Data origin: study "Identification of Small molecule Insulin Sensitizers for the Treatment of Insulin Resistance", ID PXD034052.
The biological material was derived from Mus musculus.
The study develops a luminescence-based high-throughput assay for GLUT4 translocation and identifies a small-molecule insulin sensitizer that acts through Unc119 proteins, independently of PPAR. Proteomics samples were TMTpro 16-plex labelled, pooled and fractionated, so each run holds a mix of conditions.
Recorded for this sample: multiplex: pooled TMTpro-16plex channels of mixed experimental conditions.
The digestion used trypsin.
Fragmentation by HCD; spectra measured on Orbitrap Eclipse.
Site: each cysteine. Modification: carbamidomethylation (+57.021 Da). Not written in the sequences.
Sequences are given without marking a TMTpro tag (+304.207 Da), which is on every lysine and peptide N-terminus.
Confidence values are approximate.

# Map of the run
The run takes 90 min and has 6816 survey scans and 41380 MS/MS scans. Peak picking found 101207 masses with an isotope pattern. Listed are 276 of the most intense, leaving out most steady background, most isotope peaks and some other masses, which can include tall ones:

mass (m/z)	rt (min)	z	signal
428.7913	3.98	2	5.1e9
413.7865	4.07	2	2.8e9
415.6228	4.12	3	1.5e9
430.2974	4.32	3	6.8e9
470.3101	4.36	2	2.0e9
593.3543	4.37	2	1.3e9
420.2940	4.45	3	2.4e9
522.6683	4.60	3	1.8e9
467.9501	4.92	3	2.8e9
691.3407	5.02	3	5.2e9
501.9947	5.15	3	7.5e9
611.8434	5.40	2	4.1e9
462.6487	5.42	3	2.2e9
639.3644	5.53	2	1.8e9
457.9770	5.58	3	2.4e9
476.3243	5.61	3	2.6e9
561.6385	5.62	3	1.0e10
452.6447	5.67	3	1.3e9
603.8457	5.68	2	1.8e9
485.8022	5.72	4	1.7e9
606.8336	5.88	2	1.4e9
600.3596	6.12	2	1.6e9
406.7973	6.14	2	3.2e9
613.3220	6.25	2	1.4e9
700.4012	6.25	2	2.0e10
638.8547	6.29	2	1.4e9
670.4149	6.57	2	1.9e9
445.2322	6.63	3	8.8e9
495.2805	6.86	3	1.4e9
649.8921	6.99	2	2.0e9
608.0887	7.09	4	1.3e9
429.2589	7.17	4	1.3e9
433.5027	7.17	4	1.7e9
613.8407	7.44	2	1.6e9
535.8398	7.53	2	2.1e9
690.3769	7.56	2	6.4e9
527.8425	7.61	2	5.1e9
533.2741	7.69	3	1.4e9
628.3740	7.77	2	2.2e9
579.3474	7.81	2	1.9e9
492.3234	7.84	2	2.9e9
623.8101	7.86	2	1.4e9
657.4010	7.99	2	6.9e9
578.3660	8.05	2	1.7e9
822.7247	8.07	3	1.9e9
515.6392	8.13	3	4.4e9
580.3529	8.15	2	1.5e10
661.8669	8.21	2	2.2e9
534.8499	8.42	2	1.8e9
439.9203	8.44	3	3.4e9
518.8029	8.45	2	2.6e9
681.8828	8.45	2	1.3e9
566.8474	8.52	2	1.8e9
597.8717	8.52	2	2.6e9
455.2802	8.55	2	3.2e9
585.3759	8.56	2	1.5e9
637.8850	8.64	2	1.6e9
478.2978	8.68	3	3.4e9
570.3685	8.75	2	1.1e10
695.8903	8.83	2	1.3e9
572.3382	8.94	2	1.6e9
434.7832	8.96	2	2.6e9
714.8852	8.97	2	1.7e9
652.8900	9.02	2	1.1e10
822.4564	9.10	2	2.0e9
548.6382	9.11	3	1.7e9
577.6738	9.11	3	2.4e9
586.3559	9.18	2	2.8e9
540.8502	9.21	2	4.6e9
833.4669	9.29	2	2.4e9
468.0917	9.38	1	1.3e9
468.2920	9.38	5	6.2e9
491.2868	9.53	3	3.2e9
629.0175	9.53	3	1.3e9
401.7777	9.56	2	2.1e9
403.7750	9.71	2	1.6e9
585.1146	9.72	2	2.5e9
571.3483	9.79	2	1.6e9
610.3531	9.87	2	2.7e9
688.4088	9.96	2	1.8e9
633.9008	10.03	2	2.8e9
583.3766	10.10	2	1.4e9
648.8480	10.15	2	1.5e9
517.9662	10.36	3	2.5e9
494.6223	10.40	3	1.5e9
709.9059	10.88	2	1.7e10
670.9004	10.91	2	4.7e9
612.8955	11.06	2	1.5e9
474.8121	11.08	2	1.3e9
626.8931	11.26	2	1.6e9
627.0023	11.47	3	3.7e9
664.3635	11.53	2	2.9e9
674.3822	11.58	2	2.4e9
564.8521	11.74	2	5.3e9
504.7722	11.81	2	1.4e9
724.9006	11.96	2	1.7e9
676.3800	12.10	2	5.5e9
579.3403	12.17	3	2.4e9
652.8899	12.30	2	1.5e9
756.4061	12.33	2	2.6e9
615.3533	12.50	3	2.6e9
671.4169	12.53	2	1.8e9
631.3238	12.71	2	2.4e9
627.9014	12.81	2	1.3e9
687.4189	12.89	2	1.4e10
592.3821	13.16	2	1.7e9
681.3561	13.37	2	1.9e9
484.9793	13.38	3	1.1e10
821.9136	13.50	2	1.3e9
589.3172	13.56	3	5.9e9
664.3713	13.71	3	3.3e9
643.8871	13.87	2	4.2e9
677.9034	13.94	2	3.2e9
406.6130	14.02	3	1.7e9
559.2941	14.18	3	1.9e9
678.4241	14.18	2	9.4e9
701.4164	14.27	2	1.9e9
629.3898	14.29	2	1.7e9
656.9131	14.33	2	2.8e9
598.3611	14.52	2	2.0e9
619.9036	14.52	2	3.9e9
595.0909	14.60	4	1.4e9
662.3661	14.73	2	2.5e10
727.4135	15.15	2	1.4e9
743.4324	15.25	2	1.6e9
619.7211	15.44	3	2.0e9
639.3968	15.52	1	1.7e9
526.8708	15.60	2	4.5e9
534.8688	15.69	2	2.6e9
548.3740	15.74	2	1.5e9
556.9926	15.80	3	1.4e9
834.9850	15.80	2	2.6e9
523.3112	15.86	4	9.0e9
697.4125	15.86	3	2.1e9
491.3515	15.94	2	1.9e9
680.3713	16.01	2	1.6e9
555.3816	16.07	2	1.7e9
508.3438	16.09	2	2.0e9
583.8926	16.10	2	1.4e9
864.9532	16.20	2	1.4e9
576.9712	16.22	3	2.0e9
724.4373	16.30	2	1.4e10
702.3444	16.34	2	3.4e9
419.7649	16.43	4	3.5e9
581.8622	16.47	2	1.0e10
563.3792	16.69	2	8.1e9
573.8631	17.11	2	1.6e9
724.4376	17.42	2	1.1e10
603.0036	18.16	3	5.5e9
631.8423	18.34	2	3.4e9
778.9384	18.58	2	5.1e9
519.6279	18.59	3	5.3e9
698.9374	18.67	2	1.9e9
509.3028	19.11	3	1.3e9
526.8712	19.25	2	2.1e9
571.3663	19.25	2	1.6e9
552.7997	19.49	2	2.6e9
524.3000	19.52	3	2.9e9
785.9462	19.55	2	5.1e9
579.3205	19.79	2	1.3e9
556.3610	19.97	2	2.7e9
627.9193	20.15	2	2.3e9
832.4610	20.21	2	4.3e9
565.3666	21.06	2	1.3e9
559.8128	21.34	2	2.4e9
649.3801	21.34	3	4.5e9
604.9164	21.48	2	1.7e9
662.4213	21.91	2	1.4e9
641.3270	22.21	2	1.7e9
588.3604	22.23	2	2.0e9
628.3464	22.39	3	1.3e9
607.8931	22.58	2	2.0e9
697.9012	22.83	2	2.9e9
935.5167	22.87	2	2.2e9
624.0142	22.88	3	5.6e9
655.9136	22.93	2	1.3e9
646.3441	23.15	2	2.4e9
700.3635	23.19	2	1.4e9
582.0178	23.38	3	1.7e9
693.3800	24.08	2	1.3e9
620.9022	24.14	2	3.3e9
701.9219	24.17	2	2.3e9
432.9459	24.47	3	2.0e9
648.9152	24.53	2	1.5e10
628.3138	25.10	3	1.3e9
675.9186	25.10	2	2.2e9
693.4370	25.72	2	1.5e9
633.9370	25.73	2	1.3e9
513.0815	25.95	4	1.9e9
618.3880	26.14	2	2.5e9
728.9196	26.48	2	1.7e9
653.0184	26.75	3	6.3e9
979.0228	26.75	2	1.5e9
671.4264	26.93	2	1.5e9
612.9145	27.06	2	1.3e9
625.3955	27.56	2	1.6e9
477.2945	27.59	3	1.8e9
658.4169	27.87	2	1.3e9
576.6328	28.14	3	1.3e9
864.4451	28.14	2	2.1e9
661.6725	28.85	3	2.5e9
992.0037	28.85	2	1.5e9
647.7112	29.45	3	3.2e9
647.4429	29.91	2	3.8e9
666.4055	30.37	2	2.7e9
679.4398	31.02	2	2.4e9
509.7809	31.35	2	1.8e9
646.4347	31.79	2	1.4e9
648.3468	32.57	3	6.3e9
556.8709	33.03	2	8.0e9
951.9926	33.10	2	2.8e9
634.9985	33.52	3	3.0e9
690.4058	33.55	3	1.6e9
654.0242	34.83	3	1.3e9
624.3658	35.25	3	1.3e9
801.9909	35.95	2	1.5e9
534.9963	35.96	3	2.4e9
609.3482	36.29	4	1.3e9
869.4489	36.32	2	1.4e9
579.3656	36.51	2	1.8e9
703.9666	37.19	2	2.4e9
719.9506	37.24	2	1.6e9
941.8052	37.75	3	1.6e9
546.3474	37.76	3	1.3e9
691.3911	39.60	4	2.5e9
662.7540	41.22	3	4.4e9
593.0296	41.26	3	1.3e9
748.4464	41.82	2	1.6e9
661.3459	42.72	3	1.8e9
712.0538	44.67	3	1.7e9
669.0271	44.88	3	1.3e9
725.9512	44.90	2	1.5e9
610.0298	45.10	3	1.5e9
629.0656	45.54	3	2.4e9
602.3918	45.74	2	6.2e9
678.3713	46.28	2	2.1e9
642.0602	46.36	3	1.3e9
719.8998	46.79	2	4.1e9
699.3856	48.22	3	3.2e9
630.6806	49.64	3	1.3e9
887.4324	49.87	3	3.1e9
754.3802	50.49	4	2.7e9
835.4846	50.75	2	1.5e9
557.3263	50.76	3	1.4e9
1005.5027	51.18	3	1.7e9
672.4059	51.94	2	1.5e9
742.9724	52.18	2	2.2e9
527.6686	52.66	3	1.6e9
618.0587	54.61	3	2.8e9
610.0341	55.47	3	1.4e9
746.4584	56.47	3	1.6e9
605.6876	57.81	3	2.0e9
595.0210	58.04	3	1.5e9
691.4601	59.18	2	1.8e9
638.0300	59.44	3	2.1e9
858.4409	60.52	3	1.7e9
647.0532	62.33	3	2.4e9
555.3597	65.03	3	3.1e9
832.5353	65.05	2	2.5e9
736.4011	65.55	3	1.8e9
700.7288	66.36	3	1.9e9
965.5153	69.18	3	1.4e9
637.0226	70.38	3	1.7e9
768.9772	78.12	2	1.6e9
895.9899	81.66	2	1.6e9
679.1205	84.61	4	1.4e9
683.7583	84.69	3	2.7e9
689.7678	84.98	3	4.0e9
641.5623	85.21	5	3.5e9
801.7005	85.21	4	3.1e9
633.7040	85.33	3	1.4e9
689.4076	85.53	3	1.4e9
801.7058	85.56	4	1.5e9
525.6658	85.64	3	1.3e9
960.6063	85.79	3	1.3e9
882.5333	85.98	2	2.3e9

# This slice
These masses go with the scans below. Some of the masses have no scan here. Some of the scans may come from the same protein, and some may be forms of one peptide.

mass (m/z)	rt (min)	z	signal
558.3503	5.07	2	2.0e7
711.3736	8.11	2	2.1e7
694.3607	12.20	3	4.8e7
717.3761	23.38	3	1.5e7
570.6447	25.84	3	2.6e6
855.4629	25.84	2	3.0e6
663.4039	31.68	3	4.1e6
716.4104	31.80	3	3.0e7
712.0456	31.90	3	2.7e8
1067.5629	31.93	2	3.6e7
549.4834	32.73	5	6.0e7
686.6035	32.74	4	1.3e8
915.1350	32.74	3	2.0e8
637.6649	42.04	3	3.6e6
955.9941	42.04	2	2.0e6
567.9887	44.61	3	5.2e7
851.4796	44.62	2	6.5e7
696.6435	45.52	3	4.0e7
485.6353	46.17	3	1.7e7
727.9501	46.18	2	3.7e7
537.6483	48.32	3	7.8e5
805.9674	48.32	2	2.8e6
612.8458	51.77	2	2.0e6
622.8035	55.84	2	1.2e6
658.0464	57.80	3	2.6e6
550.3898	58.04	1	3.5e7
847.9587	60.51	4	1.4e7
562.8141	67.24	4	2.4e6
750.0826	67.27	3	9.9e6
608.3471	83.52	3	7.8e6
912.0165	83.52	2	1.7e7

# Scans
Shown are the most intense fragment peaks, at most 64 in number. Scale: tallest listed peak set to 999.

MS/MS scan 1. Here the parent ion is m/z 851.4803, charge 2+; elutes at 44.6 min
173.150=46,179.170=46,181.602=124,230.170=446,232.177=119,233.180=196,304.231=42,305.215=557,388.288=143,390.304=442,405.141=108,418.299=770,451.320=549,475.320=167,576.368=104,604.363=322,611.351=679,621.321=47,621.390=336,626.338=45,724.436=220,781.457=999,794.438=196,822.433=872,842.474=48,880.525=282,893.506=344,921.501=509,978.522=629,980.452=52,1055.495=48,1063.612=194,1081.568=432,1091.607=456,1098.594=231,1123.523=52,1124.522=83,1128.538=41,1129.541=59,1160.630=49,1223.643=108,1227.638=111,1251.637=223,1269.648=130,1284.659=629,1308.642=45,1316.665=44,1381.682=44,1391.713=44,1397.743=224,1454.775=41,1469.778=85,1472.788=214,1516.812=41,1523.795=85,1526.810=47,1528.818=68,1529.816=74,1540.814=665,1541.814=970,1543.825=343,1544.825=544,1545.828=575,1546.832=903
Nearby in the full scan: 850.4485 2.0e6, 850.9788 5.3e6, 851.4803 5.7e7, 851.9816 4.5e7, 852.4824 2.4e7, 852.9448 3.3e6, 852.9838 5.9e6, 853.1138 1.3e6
Annotation:
451.320  y1
611.351  y2
724.436  y3
781.457  y4
880.525  y5
1098.594  y6
1227.638  y7
1284.659  y8
418.299  b1
475.320  b2
604.363  b3
822.433  b4
921.501  b5
978.522  b6
1091.607  b7
1251.637  b8
1081.568  y6-NH3
390.304  a1
576.368  a3
794.438  a4
893.506  a5
1063.612  a7
1223.643  a8
842.474  precursor-H2O^2
405.141  internal GEW(diox)
305.215  intact tag
Assignment: LGEW(diox)VGLCK [90%]
Source protein: Small ribosomal subunit protein eS12 (Rps12, P63323)

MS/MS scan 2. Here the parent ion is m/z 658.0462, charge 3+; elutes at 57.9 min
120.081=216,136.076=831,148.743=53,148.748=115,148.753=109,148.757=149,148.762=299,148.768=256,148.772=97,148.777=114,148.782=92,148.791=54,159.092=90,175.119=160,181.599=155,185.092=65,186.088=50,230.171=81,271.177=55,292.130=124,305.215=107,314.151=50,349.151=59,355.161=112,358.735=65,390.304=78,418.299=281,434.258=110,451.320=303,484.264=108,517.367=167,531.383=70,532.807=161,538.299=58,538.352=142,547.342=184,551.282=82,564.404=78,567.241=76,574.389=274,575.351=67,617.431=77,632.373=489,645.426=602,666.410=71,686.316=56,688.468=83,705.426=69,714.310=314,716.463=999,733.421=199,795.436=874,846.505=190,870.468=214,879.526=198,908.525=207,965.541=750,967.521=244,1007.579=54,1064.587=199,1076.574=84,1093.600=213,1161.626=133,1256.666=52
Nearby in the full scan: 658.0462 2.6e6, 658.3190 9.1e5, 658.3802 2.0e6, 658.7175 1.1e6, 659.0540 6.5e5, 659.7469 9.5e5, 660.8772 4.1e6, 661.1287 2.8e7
Annotation:
175.119  y1
575.351  y5
632.373  y6
795.436  y7
908.525  y8
965.541  y9
1093.600  y10
1256.666  y11
418.299  b1
517.367  b2
574.389  b3
645.426  b4
716.463  b5
879.526  b6
1007.579  b7
271.177  y2-NH3
1076.574  y10-NH3
538.299  y10-H2O^2
390.304  a1
617.431  a4
688.468  a5
186.088  internal QG
292.130  internal YQ
349.151  internal YQG
136.076  immonium Y
305.215  intact tag
Assignment: LVGAAYQGIYGSSLLR [99%]
Source protein: Uncharacterized aarF domain-containing protein kinase 5 (Adck5, Q80V03)

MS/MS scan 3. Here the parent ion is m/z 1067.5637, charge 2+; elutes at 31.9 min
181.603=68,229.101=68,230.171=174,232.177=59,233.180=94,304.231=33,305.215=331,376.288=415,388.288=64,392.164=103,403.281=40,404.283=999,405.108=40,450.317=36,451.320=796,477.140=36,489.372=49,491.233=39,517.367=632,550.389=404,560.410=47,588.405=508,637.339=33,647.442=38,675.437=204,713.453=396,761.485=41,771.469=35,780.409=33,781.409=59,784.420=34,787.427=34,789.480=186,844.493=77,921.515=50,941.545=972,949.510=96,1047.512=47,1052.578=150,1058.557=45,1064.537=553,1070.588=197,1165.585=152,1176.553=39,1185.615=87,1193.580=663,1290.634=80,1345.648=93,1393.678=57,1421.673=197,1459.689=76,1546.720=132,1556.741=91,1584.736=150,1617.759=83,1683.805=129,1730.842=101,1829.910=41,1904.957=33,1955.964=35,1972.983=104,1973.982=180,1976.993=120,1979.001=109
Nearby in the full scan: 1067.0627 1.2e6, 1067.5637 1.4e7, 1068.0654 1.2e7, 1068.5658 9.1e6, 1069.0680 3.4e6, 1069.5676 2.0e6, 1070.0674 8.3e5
Annotation:
451.320  y1
550.389  y2
713.453  y3
844.493  y4
941.545  y5
1070.588  y6
1185.615  y7
1345.648  y8
1459.689  y9
1546.720  y10
1617.759  y11
1730.842  y12
404.283  b1
517.367  b2
588.405  b3
675.437  b4
789.480  b5
949.510  b6
1064.537  b7
1193.580  b8
1290.634  b9
1421.673  b10
1584.736  b11
1683.805  b12
1052.578  y6-H2O
771.469  b5-H2O
1047.512  b7-NH3
1176.553  b8-NH3
376.288  a1
489.372  a2
560.410  a3
647.442  a4
761.485  a5
921.515  a6
1165.585  a8
1393.678  a10
1556.741  a11
1058.557  precursor-H2O^2
229.101  internal PM
392.164  internal PMY
405.108  internal CDE
477.140  internal SNCD
491.233  internal PMYV
305.215  intact tag
Assignment: VLASNCDEPMYVK [99%]
Source protein: Small ribosomal subunit protein eS12 (Rps12, P63323)

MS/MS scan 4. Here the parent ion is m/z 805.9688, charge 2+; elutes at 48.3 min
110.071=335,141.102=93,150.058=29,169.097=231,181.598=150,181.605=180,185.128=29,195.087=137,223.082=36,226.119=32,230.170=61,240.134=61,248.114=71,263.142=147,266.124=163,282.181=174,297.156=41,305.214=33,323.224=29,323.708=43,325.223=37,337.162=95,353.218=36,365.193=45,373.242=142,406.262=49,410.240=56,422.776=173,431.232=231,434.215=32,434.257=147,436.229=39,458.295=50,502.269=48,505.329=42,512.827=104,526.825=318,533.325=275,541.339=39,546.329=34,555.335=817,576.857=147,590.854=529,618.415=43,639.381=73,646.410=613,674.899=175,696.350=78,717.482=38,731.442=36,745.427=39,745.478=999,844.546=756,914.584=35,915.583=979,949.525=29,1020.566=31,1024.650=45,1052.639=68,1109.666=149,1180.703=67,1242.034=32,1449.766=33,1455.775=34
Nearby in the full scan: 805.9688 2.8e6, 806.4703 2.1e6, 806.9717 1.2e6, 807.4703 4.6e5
Annotation:
150.058  y1
263.142  y2
431.232  y4
502.269  y5
696.350  y7
434.257  b1
533.325  b2
646.410  b3
745.478  b4
844.546  b5
915.583  b6
1052.639  b7
526.825  b7^2
1109.666  b8
555.335  b8^2
1180.703  b9
590.854  b9^2
639.381  b10^2
674.899  b11^2
731.442  b12^2
546.329  b8-H2O^2
406.262  a1
505.329  a2
618.415  a3
717.482  a4
1024.650  a7
141.102  internal AP-CO
169.097  internal AP
185.128  internal AL
195.087  internal HG
226.119  internal GAP
240.134  internal APA
266.124  internal AHG
282.181  internal PAL
297.156  internal GAPA
337.162  internal AHGA
353.218  internal APAL
365.193  internal VAHG
110.071  immonium H
305.214  intact tag
Assignment: EVLVVAHGAPALM [99%]
Source protein: Matrix remodeling-associated protein 8 (Mxra8, Q9DBV4)

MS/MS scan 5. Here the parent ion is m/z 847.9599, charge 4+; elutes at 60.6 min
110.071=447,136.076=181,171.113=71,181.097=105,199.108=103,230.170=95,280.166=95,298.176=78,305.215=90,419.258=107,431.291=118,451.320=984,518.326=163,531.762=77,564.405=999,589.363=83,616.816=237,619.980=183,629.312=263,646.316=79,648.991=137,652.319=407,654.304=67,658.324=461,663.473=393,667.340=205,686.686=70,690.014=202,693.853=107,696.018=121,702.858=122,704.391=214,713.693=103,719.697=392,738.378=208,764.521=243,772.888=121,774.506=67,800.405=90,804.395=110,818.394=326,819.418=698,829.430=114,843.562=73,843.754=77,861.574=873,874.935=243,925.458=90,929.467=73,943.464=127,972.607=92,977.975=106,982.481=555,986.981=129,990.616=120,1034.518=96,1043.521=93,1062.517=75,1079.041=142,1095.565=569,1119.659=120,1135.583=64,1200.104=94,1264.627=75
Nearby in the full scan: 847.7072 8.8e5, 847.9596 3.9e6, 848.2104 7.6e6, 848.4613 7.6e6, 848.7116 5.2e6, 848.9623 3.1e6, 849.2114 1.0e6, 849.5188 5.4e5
Annotation:
451.320  y1
564.405  y2
663.473  y3
764.521  y4
861.574  y5
431.291  y5^2
990.616  y6
1119.659  y7
419.258  b1
518.326  b2
589.363  b3
704.391  b4
819.418  b5
982.481  b6
1095.565  b7
616.816  b8^2
667.340  b9^2
702.858  b10^2
738.378  b11^2
818.394  b12^2
874.935  b13^2
943.464  b14^2
629.312  b14^3
986.981  b15^2
658.324  b15^3
1043.521  b16^2
696.018  b16^3
1079.041  b17^2
719.697  b17^3
1135.583  b18^2
1200.104  b19^2
800.405  b19^3
1264.627  b20^2
843.562  y5-H2O
972.607  y6-H2O
693.853  b10-H2O^2
977.975  b15-H2O^2
1034.518  b16-H2O^2
171.113  internal VA
181.097  internal PT-H2O
199.108  internal PT
280.166  internal PTV-H2O
298.176  internal PTV
110.071  immonium H
136.076  immonium Y
305.215  intact tag
Assignment: NVADDYIHTAACLHSLALEEPTVIK [99%]
Source protein: Sorting nexin-5 (Snx5, Q9D8U8)

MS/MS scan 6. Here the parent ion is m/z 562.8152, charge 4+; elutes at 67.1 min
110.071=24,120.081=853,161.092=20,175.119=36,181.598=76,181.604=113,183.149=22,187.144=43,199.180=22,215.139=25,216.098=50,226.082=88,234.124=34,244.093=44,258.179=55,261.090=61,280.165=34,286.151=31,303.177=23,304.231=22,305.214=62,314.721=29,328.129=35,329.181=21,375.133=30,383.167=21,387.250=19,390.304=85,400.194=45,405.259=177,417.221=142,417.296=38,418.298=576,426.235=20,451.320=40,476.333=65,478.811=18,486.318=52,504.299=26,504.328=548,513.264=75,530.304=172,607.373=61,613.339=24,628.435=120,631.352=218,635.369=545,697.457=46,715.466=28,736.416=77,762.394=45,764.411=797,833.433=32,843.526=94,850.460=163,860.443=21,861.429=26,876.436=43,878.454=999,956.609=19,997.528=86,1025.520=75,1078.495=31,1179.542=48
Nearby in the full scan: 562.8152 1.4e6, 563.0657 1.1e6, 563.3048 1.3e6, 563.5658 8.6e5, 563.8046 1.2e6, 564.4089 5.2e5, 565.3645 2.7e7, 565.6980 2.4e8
Annotation:
175.119  y1
303.177  y2
417.221  y3
530.304  y4
631.352  y5
762.394  y6
876.436  y7
1078.495  y9
1179.542  y10
418.298  b1
628.435  b3
715.466  b4
843.526  b5
956.609  b6
286.151  y2-NH3
400.194  y3-NH3
613.339  y5-H2O
697.457  b4-H2O
390.304  a1
329.181  internal LSQ
426.235  internal PLSQ
305.214  intact tag
Assignment: IPLSQLLTSDNMTINQR [99%]
Source protein: Extended synaptotagmin-2 (Esyt2, Q3TZZ7)

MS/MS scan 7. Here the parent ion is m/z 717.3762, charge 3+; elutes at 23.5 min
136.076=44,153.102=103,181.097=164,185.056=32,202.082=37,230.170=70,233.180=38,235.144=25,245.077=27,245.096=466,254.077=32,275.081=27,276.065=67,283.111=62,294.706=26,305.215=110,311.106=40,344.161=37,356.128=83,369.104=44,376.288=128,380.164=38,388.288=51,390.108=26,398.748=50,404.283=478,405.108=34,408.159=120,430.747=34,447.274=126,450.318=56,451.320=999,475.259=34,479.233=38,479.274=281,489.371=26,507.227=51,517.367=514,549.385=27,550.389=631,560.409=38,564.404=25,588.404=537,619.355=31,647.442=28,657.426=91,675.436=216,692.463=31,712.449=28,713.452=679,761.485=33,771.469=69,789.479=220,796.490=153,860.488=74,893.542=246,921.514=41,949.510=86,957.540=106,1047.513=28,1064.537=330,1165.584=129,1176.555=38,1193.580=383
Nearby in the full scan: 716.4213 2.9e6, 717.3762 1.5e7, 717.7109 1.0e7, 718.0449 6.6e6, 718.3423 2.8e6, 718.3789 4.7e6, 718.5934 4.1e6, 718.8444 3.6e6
Relative to scan 3, this peptide measures about 15.99 Da heavier. Recurring here: scan 3's b4, b5, b6, b7, b8, y1, y2 and y3. Moved by the same mass: that scan's y4 to 860.488, y5 to 957.540.
Annotation:
451.320  y1
550.389  y2
713.452  y3
860.488  y4
430.747  y4^2
957.540  y5
479.274  y5^2
404.283  b1
517.367  b2
588.404  b3
675.436  b4
789.479  b5
949.510  b6
1064.537  b7
1193.580  b8
796.490  y4-CH4SO
398.748  y4-CH4SO^2
893.542  y5-CH4SO
447.274  y5-CH4SO^2
657.426  b4-H2O
771.469  b5-H2O
1047.513  b7-NH3
1176.555  b8-NH3
376.288  a1
489.371  a2
560.409  a3
647.442  a4
761.485  a5
921.514  a6
1165.584  a8
202.082  internal SN
245.077  internal DE
245.096  internal PM(ox)
275.081  internal NC
276.065  internal CD
283.111  internal M(ox)Y-CO
311.106  internal M(ox)Y
390.108  internal NCD
405.108  internal CDE
408.159  internal PM(ox)Y
507.227  internal PM(ox)YV
136.076  immonium Y
305.215  intact tag
Assignment: VLASNCDEPM(ox)YVK [99%]
Source protein: Small ribosomal subunit protein eS12 (Rps12, P63323)

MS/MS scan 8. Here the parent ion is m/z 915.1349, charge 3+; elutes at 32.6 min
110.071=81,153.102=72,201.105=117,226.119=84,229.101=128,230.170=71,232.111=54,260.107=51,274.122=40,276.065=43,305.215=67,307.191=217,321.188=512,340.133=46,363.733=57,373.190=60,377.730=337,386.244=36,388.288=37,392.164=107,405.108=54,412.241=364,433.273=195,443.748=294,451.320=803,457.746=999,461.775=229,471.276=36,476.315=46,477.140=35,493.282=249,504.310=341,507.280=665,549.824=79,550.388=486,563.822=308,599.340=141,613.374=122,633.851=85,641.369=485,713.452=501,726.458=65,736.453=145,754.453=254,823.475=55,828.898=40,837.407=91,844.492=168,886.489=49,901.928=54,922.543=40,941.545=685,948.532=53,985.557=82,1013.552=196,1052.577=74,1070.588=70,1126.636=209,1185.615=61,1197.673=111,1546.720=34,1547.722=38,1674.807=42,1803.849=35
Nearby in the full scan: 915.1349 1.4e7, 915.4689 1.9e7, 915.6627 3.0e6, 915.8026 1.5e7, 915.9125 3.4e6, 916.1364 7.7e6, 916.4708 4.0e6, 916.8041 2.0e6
Relative to scan 3, this peptide measures about 609.27 Da heavier. The peaks in common include that scan's y1, y2, y3, y4, y5, y6, y7 and y10. Moved by the same mass: scan 3's b1 to 1013.552 (b6 here), b2 to 1126.636 (b7 here), b3 to 1197.673 (b8 here).
Annotation:
451.320  y1
550.388  y2
713.452  y3
844.492  y4
941.545  y5
471.276  y5^2
1070.588  y6
1185.615  y7
1546.720  y10
433.273  b1
504.310  b2
641.369  b3
321.188  b3^2
754.453  b4
377.730  b4^2
457.746  b5^2
1013.552  b6
507.280  b6^2
1126.636  b7
563.822  b7^2
1197.673  b8
599.340  b8^2
837.407  b12^2
901.928  b13^2
1052.577  y6-H2O
633.851  b9-H2O^2
828.898  b12-NH3^2
476.315  a2
613.374  a3
726.458  a4
985.557  a6
201.105  internal PM-CO
229.101  internal PM
232.111  internal CV-CO
260.107  internal CV
274.122  internal LC
276.065  internal CD
373.190  internal LCV
392.164  internal PMY
405.108  internal CDE
477.140  internal SNCD
110.071  immonium H
305.215  intact tag
1547.722  y10 M+1
Assignment: QAHLCVLASNCDEPMYVK [99%]
Source protein: Small ribosomal subunit protein eS12 (Rps12, P63323)

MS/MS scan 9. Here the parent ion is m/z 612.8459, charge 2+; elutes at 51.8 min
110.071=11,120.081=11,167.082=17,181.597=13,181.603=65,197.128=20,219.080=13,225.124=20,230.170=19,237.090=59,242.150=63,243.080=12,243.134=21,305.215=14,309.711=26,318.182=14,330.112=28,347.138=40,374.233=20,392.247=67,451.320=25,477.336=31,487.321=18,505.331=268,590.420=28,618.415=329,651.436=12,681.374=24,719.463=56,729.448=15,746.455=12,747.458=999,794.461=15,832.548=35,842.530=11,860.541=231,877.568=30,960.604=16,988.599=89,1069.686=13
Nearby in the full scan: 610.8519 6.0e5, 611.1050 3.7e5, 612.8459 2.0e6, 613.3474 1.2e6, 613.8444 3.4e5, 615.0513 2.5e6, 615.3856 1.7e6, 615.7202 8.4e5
Annotation:
237.090  y2
392.247  b1
505.331  b2
618.415  b3
747.458  b4
860.541  b5
988.599  b6
219.080  y2-H2O
347.138  y3-H2O
487.321  b2-H2O
729.448  b4-H2O
842.530  b5-H2O
477.336  a2
590.420  a3
719.463  a4
832.548  a5
960.604  a6
225.124  internal LE-H2O
242.150  internal LQ
243.134  internal LE
305.215  intact tag
Assignment: SLLELQMS [99%]
Source protein: Ribonuclease inhibitor (Rnh1, Q91VI7)

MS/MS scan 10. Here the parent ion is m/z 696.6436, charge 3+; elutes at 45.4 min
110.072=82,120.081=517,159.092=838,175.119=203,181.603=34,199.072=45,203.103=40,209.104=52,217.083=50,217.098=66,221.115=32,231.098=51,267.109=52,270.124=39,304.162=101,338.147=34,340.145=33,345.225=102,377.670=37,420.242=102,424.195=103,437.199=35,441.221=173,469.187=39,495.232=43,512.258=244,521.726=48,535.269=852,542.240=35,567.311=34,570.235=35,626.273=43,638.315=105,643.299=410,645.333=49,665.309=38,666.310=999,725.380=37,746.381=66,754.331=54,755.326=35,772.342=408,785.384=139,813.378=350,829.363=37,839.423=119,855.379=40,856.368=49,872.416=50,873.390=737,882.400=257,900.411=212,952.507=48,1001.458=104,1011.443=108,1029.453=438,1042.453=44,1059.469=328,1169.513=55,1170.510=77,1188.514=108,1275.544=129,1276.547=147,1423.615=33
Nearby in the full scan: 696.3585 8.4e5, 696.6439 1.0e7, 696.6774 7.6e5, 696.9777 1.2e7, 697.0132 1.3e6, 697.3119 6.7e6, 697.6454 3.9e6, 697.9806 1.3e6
Annotation:
175.119  y1
304.162  y2
441.221  y3
221.115  y3^2
512.258  y4
643.299  y5
772.342  y6
873.390  y7
437.199  y7^2
1059.469  y8
1188.514  y9
1275.544  y10
420.242  b1
535.269  b2
666.310  b3
813.378  b4
900.411  b5
1029.453  b6
424.195  y3-NH3
495.232  y4-NH3
626.273  y5-NH3
754.331  y6-H2O
377.670  y6-H2O^2
855.379  y7-H2O
856.368  y7-NH3
1042.453  y8-NH3
521.726  y8-NH3^2
1170.510  y9-H2O
882.400  b5-H2O
1011.443  b6-H2O
638.315  a3
785.384  a4
872.416  a5
1001.458  a6
199.072  internal SE-H2O
203.103  internal TE-CO
209.104  internal AH
217.083  internal SE
231.098  internal TE
267.109  internal HE
338.147  internal AHE
340.145  internal MAH
469.187  internal EMAH
110.072  immonium H
120.081  immonium F
159.092  immonium W
1276.547  y10 M+1
Assignment: DDMFSEWTEMAHER [99%]
Source protein: Protein wntless homolog (Wls, Q6DID7)

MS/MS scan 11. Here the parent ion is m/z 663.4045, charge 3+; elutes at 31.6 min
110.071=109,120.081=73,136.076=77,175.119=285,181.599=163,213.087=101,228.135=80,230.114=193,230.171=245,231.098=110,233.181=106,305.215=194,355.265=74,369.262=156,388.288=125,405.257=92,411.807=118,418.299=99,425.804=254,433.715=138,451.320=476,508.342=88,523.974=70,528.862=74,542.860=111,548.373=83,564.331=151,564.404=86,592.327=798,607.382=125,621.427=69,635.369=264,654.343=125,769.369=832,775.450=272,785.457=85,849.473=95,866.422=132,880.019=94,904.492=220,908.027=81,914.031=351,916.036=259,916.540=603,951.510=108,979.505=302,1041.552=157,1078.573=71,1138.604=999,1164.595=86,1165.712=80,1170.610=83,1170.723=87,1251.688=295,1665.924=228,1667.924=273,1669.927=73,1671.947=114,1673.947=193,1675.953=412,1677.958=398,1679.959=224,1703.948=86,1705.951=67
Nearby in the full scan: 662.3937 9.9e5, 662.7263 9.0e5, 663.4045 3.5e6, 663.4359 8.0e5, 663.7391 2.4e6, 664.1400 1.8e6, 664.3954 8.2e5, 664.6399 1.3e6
Annotation:
175.119  y1
775.450  y6
904.492  y7
1041.552  y8
1138.604  y9
1251.688  y10
369.262  b1^2
425.804  b2^2
542.860  b4^2
607.382  b5^2
785.457  b8-H2O^2
110.071  immonium H
305.215  intact tag
Assignment: KLPHELCTLIR [99%]
Source protein: Mitochondrial-processing peptidase subunit alpha (Pmpca, Q9DC61)

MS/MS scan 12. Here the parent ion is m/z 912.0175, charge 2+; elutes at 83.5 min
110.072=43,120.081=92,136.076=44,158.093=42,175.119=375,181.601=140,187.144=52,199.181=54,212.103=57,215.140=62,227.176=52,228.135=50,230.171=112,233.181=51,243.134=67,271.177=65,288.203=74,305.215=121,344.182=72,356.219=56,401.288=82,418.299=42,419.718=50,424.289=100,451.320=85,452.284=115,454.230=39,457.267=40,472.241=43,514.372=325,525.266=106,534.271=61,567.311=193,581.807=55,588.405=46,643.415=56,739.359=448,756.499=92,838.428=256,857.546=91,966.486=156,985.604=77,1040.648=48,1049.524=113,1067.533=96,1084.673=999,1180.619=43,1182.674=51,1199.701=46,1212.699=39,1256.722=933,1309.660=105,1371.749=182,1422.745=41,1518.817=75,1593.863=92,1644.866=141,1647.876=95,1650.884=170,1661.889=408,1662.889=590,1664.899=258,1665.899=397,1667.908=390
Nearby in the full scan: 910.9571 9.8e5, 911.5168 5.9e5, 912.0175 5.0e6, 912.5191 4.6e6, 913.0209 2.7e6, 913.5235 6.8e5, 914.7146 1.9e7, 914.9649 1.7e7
Annotation:
175.119  y1
288.203  y2
401.288  y3
514.372  y4
643.415  y5
756.499  y6
857.546  y7
985.604  y8
1084.673  y9
1199.701  y10
1256.722  y11
1371.749  y12
452.284  b1
567.311  b2
739.359  b4
838.428  b5
966.486  b6
1067.533  b7
1180.619  b8
1309.660  b9
1422.745  b10
158.093  y1-NH3
271.177  y2-NH3
1182.674  y10-NH3
1049.524  b7-H2O
424.289  a1
187.144  internal TL-CO
199.181  internal LL-CO
215.140  internal TL
227.176  internal LL
228.135  internal VQ
243.134  internal LE
344.182  internal TLE
356.219  internal LEL
457.267  internal TLEL
472.241  internal QTLE
120.081  immonium F
305.215  intact tag
Assignment: FDGDVQTLELLLR [99%]
Source protein: Uncharacterized aarF domain-containing protein kinase 5 (Adck5, Q80V03)

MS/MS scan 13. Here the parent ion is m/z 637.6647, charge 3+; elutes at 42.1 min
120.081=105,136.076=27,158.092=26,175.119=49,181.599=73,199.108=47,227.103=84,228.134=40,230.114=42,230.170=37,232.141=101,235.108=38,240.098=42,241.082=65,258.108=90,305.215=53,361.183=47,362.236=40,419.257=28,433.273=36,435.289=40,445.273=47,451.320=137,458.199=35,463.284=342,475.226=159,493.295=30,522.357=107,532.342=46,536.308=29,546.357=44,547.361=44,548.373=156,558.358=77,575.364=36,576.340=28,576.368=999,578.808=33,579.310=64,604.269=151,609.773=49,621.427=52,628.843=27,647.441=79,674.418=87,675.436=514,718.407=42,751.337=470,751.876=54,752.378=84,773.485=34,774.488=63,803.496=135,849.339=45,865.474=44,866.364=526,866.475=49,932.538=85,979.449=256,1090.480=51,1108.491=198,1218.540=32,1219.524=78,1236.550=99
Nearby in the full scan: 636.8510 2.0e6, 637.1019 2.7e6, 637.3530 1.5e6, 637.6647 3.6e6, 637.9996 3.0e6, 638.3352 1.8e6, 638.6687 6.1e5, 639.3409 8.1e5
Annotation:
175.119  y1
232.141  y2
361.183  y3
475.226  y4
604.269  y5
751.337  y6
866.364  y7
979.449  y8
1108.491  y9
1236.550  y10
362.236  b1
463.284  b2
576.368  b3
675.436  b4
803.496  b5
932.538  b6
158.092  y1-NH3
458.199  y4-NH3
849.339  y7-NH3
1090.480  y9-H2O
1218.540  y10-H2O
1219.524  y10-NH3
609.773  y10-H2O^2
445.273  b2-H2O
558.358  b3-H2O
435.289  a2
548.373  a3
647.441  a4
228.134  internal VQ
230.114  internal QE-CO
240.098  internal QE-H2O
258.108  internal QE
120.081  immonium F
305.215  intact tag
Assignment: GTLVQELDFENEGR [99%]
Source protein: Uncharacterized aarF domain-containing protein kinase 5 (Adck5, Q80V03)

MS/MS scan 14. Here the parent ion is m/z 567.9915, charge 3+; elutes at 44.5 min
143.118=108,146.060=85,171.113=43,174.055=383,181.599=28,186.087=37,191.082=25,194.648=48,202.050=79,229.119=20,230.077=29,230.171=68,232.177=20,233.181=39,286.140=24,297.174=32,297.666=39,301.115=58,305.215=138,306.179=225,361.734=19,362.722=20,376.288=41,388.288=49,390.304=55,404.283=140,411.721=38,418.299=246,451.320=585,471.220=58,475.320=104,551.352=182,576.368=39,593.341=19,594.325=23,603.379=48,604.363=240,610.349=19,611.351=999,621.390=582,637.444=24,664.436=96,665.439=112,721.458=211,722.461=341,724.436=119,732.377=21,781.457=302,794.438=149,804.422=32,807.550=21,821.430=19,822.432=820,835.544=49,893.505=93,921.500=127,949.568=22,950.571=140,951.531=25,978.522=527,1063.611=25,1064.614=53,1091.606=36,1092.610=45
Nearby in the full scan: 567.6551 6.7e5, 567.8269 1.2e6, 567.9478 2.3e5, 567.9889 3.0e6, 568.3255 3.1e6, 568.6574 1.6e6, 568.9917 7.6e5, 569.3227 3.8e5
The same neutral mass as scan 1, at another charge and at about the same time. Shared peaks include that scan's b4, b5, b6, b7, y1, y2, y3 and y4.
Annotation:
451.320  y1
611.351  y2
306.179  y2^2
724.436  y3
362.722  y3^2
781.457  y4
418.299  b1
475.320  b2
604.363  b3
822.432  b4
921.500  b5
978.522  b6
1091.606  b7
593.341  y2-H2O
594.325  y2-NH3
297.666  y2-NH3^2
804.422  b4-H2O
390.304  a1
576.368  a3
794.438  a4
893.505  a5
1063.611  a7
143.118  internal GL-CO
171.113  internal GL
305.215  intact tag
1092.610  b7 M+1
Assignment: LGEW(diox)VGLCK [90%]
Source protein: Small ribosomal subunit protein eS12 (Rps12, P63323)

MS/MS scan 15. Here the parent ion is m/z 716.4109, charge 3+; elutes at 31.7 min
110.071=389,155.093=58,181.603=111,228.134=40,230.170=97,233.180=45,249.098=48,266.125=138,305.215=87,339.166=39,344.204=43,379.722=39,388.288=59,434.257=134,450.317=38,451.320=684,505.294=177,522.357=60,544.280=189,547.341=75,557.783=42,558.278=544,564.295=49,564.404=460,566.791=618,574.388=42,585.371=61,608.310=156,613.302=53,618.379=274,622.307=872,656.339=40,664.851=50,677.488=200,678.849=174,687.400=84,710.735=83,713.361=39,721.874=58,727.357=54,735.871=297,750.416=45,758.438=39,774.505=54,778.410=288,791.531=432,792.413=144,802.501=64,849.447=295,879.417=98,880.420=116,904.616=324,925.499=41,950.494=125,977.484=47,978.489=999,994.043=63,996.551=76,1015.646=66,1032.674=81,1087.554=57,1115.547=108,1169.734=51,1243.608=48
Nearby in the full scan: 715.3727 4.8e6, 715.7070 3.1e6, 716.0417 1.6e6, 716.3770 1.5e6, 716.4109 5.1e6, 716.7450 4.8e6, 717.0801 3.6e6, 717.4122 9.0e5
Annotation:
451.320  y1
564.404  y2
677.488  y3
791.531  y4
904.616  y5
1032.674  y6
1169.734  y7
585.371  y7^2
434.257  b1
505.294  b2
618.379  b3
778.410  b4
849.447  b5
978.489  b6
1115.547  b7
558.278  b7^2
1243.608  b8
622.307  b8^2
678.849  b9^2
735.871  b10^2
792.413  b11^2
774.505  y4-NH3
1015.646  y6-NH3
613.302  b8-H2O^2
727.357  b10-NH3^2
750.416  a4
950.494  a6
1087.554  a7
710.735  precursor-NH3^3
228.134  internal IN
266.125  internal HQ
110.071  immonium H
305.215  intact tag
Assignment: EALCAEHQINLIK [99%]
Source protein: Small ribosomal subunit protein eS12 (Rps12, P63323)

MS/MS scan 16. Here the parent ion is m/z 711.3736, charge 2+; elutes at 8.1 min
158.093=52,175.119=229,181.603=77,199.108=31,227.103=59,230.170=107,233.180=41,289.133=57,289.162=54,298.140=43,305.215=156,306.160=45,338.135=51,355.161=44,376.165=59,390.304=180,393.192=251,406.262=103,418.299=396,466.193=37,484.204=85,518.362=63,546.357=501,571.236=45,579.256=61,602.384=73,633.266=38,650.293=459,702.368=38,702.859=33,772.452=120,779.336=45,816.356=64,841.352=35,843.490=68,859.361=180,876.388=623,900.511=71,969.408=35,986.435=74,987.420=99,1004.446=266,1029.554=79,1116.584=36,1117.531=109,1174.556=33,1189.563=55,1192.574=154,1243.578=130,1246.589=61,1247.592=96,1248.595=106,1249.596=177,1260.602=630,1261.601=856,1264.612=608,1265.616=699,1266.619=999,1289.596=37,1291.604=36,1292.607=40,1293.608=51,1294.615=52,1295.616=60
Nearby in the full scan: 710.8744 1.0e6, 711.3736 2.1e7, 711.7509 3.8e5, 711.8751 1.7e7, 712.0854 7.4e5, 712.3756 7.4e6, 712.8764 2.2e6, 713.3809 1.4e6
Annotation:
175.119  y1
306.160  y2
393.192  y3
579.256  y5
650.293  y6
779.336  y7
876.388  y8
1004.446  y9
418.299  b1
546.357  b2
772.452  b4
843.490  b5
900.511  b6
1029.554  b7
1116.584  b8
158.093  y1-NH3
289.133  y2-NH3
376.165  y3-NH3
633.266  y6-NH3
859.361  y8-NH3
986.435  y9-H2O
987.420  y9-NH3
390.304  a1
518.362  a2
702.368  precursor-H2O^2
702.859  precursor-NH3^2
199.108  internal PE-CO
227.103  internal PE
298.140  internal PEA
355.161  internal QPE
484.204  internal PEAGE
571.236  internal PEAGES
305.215  intact tag
Assignment: LQPEAGESMR [99%]
Source protein: Cyclin-dependent kinase 14 (Cdk14, O35495)

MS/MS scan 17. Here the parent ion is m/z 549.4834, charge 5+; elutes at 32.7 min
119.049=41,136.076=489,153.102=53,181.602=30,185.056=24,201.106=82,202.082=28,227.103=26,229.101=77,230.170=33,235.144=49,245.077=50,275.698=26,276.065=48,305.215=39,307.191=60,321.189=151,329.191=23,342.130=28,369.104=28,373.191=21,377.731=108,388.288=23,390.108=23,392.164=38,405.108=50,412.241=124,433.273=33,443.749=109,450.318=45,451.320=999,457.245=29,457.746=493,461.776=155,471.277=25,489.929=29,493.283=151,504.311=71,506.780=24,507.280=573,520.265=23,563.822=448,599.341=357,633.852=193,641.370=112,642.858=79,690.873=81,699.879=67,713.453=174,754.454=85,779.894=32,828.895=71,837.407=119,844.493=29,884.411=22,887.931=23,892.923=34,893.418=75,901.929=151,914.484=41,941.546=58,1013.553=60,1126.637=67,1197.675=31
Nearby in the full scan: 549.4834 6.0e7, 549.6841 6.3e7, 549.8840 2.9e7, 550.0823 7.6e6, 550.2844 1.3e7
Same neutral mass as scan 8, in a different charge state and at about the same time. The peaks in common include scan 8's b8^2, b12^2, b13^2, y1, y3, y4, y5 and y5^2.
Annotation:
451.320  y1
275.698  y2^2
713.453  y3
844.493  y4
941.546  y5
471.277  y5^2
433.273  b1
504.311  b2
641.370  b3
321.189  b3^2
754.454  b4
377.731  b4^2
914.484  b5
457.746  b5^2
1013.553  b6
507.280  b6^2
1126.637  b7
563.822  b7^2
1197.675  b8
599.341  b8^2
642.858  b9^2
699.879  b10^2
779.894  b11^2
837.407  b12^2
901.929  b13^2
633.852  b9-H2O^2
690.873  b10-H2O^2
828.895  b12-NH3^2
892.923  b13-H2O^2
893.418  b13-NH3^2
201.106  internal PM-CO
202.082  internal SN
227.103  internal EP
229.101  internal PM
245.077  internal DE
276.065  internal CD
342.130  internal DEP
373.191  internal LCV
390.108  internal NCD
392.164  internal PMY
405.108  internal CDE
136.076  immonium Y
305.215  intact tag
Assignment: QAHLCVLASNCDEPMYVK [99%]
Source protein: Small ribosomal subunit protein eS12 (Rps12, P63323)

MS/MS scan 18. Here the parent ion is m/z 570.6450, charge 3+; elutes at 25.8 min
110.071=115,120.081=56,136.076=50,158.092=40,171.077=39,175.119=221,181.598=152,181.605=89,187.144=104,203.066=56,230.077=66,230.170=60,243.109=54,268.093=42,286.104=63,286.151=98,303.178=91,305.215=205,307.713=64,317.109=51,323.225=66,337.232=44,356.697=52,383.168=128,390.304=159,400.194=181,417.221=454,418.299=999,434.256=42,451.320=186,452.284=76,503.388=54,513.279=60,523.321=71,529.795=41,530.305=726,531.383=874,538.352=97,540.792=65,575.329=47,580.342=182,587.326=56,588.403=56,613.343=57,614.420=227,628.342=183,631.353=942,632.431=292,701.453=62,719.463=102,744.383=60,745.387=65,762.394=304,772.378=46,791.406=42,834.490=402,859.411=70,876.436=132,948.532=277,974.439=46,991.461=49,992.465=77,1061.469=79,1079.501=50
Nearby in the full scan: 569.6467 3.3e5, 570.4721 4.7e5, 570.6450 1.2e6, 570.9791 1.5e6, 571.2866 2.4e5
Compared with scan 6, the neutral mass is about 538.32 Da lighter. Recurring here: that scan's b1, y1, y2, y3, y4, y5, y6 and y7.
Annotation:
175.119  y1
303.178  y2
417.221  y3
530.305  y4
631.353  y5
762.394  y6
876.436  y7
991.461  y8
418.299  b1
531.383  b2
632.431  b3
719.463  b4
834.490  b5
948.532  b6
158.092  y1-NH3
286.151  y2-NH3
400.194  y3-NH3
513.279  y4-NH3
613.343  y5-H2O
744.383  y6-H2O
859.411  y7-NH3
974.439  y8-NH3
1061.469  y9-NH3
614.420  b3-H2O
701.453  b4-H2O
390.304  a1
503.388  a2
203.066  internal SD
230.077  internal DN
243.109  internal NQ
317.109  internal SDN
305.215  intact tag
Assignment: LLTSDNMTINQR [99%]
Source protein: Extended synaptotagmin-2 (Esyt2, Q3TZZ7)

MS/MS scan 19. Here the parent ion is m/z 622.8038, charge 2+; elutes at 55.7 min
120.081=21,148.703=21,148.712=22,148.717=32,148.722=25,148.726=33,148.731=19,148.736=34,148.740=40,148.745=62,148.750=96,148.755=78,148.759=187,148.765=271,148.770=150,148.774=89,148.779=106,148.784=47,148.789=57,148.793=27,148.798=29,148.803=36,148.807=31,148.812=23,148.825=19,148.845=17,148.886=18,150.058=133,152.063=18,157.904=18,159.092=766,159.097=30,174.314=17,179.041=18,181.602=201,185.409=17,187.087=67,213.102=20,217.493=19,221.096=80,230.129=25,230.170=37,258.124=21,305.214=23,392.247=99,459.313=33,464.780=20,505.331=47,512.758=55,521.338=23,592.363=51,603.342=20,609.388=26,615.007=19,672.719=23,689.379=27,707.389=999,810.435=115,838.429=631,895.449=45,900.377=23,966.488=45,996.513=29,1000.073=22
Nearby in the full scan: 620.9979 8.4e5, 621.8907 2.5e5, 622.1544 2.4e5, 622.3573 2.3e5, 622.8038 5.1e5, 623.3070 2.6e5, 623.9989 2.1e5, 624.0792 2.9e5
Annotation:
150.058  y1
221.096  y2
392.247  b1
505.331  b2
592.363  b3
707.389  b4
838.429  b5
689.379  b4-H2O
810.435  a5
230.129  internal WA-CO
258.124  internal WA
159.092  immonium W
305.214  intact tag
Assignment: SISDMWAM [99%]
Source protein: Nuclear pore complex protein Nup93 (Nup93, Q8BJ71)

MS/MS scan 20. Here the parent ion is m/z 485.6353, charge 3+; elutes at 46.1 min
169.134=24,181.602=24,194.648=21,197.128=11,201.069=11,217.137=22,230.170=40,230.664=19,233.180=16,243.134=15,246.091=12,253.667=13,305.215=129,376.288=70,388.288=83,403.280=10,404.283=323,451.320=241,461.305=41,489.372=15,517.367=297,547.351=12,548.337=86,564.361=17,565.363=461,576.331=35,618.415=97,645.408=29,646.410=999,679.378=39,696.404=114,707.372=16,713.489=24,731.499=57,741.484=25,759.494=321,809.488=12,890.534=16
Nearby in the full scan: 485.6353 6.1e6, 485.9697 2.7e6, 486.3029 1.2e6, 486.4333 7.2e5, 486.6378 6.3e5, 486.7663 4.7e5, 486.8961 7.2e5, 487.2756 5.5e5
Annotation:
451.320  y1
565.363  y2
696.404  y3
809.488  y4
404.283  b1
517.367  b2
646.410  b3
759.494  b4
890.534  b5
547.351  y2-H2O
548.337  y2-NH3
679.378  y3-NH3
741.484  b4-H2O
376.288  a1
489.372  a2
618.415  a3
731.499  a4
243.134  internal LE
246.091  internal MN
305.215  intact tag
Assignment: VLELMNK [95%]
Source protein: Nuclear pore complex protein Nup93 (Nup93, Q8BJ71)

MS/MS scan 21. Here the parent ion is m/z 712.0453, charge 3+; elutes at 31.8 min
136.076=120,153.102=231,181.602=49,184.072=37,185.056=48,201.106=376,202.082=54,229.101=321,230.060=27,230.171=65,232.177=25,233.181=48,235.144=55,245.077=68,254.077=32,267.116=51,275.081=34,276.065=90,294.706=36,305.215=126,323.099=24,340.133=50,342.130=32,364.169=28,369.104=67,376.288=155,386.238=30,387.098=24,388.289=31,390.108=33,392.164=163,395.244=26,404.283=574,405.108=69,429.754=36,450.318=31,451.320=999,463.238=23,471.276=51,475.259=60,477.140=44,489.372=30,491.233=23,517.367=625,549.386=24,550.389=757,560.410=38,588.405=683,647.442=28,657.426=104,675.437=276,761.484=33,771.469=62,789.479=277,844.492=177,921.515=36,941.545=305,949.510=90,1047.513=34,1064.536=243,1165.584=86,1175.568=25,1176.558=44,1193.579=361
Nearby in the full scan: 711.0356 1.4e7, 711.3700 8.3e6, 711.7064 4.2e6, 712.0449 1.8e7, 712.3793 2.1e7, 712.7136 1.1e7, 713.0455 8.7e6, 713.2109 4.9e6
The same neutral mass as scan 3, at another charge and at about the same time. Recurring here: that scan's b5, b6, b7, b8, y1, y2, y4 and y5.
Annotation:
451.320  y1
550.389  y2
844.492  y4
941.545  y5
471.276  y5^2
404.283  b1
517.367  b2
588.405  b3
675.437  b4
789.479  b5
949.510  b6
1064.536  b7
1193.579  b8
657.426  b4-H2O
771.469  b5-H2O
1047.513  b7-NH3
1175.568  b8-H2O
1176.558  b8-NH3
376.288  a1
489.372  a2
560.410  a3
647.442  a4
761.484  a5
921.515  a6
1165.584  a8
184.072  internal SN-H2O
201.106  internal PM-CO
202.082  internal SN
229.101  internal PM
245.077  internal DE
275.081  internal NC
276.065  internal CD
342.130  internal DEP
387.098  internal CDE-H2O
390.108  internal NCD
392.164  internal PMY
405.108  internal CDE
477.140  internal SNCD
491.233  internal PMYV
136.076  immonium Y
305.215  intact tag
Assignment: VLASNCDEPMYVK [99%]
Source protein: Small ribosomal subunit protein eS12 (Rps12, P63323)

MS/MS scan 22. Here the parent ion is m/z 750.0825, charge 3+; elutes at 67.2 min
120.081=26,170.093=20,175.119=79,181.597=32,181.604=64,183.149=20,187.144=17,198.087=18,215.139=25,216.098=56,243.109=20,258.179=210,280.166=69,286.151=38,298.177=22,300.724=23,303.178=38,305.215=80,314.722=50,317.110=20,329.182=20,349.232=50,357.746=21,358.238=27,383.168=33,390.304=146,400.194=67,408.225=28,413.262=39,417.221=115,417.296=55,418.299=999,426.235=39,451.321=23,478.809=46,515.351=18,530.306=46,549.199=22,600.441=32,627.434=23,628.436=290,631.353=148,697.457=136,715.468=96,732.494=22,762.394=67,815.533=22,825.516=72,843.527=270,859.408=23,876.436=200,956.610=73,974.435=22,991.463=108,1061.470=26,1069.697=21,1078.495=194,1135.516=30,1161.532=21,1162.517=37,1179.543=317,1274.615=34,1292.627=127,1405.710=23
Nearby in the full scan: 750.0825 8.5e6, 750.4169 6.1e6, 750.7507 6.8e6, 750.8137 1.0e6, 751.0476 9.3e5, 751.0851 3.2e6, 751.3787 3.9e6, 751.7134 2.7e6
The same neutral mass as scan 6, in a different charge state and at about the same time. Recurring here: scan 6's y2, y3, y4, y5, y6, y7, y9 and y10.
Annotation:
175.119  y1
303.178  y2
417.221  y3
530.306  y4
631.353  y5
762.394  y6
876.436  y7
991.463  y8
1078.495  y9
1179.543  y10
1292.627  y11
1405.710  y12
418.299  b1
515.351  b2
628.436  b3
715.468  b4
843.527  b5
956.610  b6
1069.697  b7
286.151  y2-NH3
400.194  y3-NH3
859.408  y7-NH3
974.435  y8-NH3
1061.470  y9-NH3
1161.532  y10-H2O
1162.517  y10-NH3
1274.615  y11-H2O
697.457  b4-H2O
825.516  b5-H2O
390.304  a1
600.441  a3
815.533  a5
187.144  internal LT-CO
198.087  internal SQ-H2O
215.139  internal LT
216.098  internal SQ
243.109  internal NQ
280.166  internal PLS-H2O
298.177  internal PLS
317.110  internal SDN
329.182  internal LSQ
426.235  internal PLSQ
305.215  intact tag
Assignment: IPLSQLLTSDNMTINQR [99%]
Source protein: Extended synaptotagmin-2 (Esyt2, Q3TZZ7)

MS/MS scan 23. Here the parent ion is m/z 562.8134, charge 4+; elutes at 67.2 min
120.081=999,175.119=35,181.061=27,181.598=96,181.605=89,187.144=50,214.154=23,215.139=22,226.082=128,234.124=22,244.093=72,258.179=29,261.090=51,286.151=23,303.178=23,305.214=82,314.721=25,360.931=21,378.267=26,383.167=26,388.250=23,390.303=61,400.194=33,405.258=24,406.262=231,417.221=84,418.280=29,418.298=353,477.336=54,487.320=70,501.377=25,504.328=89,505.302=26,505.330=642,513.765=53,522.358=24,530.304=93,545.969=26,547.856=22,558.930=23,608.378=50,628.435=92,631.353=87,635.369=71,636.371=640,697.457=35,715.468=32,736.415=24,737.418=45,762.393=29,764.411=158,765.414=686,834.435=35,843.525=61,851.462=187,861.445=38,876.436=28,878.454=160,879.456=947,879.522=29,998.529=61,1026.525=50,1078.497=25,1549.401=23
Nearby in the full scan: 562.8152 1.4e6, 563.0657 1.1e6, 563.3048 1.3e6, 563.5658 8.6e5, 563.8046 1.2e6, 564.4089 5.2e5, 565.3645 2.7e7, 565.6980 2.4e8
The same neutral mass as scan 22, in a different charge state and at about the same time. The peaks in common include scan 22's y1, y2, y3, y4, y5, y6, y7 and y9.
Annotation:
175.119  y1
303.178  y2
417.221  y3
530.304  y4
631.353  y5
762.393  y6
876.436  y7
1078.497  y9
418.298  b1
628.435  b3
715.468  b4
843.525  b5
286.151  y2-NH3
400.194  y3-NH3
697.457  b4-H2O
390.303  a1
305.214  intact tag
Assignment: IPLSQLLTSDNMTINQR [90%]
Source protein: Extended synaptotagmin-2 (Esyt2, Q3TZZ7)

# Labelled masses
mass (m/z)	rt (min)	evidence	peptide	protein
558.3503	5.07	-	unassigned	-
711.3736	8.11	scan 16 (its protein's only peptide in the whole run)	LQPEAGESMR	Cdk14 (rests on one peptide)
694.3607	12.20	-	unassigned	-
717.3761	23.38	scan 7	VLASNCDEPM(ox)YVK	Rps12
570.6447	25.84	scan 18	LLTSDNMTINQR	Esyt2
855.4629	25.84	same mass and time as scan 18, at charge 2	LLTSDNMTINQR	Esyt2
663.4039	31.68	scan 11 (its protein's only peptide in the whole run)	KLPHELCTLIR	Pmpca (rests on one peptide)
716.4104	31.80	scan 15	EALCAEHQINLIK	Rps12
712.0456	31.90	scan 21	VLASNCDEPMYVK	Rps12
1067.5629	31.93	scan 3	VLASNCDEPMYVK	Rps12
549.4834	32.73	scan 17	QAHLCVLASNCDEPMYVK	Rps12
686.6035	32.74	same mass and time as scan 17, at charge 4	QAHLCVLASNCDEPMYVK	Rps12
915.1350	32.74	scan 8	QAHLCVLASNCDEPMYVK	Rps12
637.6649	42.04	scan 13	GTLVQELDFENEGR	Adck5
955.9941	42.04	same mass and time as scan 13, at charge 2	GTLVQELDFENEGR	Adck5
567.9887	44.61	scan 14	LGEW(diox)VGLCK	Rps12
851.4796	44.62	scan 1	LGEW(diox)VGLCK	Rps12
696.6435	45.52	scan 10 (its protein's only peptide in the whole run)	DDMFSEWTEMAHER	Wls (rests on one peptide)
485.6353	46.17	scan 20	VLELMNK	Nup93
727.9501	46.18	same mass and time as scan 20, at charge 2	VLELMNK	Nup93
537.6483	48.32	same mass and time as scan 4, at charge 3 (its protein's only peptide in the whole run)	EVLVVAHGAPALM	Mxra8 (rests on one peptide)
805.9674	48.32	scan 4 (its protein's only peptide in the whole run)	EVLVVAHGAPALM	Mxra8 (rests on one peptide)
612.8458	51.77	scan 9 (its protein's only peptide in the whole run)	SLLELQMS	Rnh1 (rests on one peptide)
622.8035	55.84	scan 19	SISDMWAM	Nup93
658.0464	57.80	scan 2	LVGAAYQGIYGSSLLR	Adck5
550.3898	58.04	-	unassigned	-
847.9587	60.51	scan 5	NVADDYIHTAACLHSLALEEPTVIK	Snx5
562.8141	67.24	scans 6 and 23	IPLSQLLTSDNMTINQR	Esyt2
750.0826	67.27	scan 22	IPLSQLLTSDNMTINQR	Esyt2
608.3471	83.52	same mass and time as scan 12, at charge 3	FDGDVQTLELLLR	Adck5
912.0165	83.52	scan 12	FDGDVQTLELLLR	Adck5

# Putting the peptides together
- Scans 1, 3, 7, 8, 14, 15, 17 and 21: 4 peptides of Small ribosomal subunit protein eS12 (Rps12, P63323). These scans cover residues 46-63, 66-78 and 85-93 of its 132 residues.
- Scans 2, 12 and 13: 3 peptides of Uncharacterized aarF domain-containing protein kinase 5 (Adck5, Q80V03). These scans cover residues 238-250, 270-283 and 515-530 of its 582 residues.
- Scans 6, 18, 22 and 23: 2 peptides of Extended synaptotagmin-2 (Esyt2, Q3TZZ7). These scans cover residues 542-558 of its 845 residues.
- Scans 19 and 20: 2 peptides of Nuclear pore complex protein Nup93 (Nup93, Q8BJ71). These scans cover residues 219-226 and 638-644 of its 819 residues.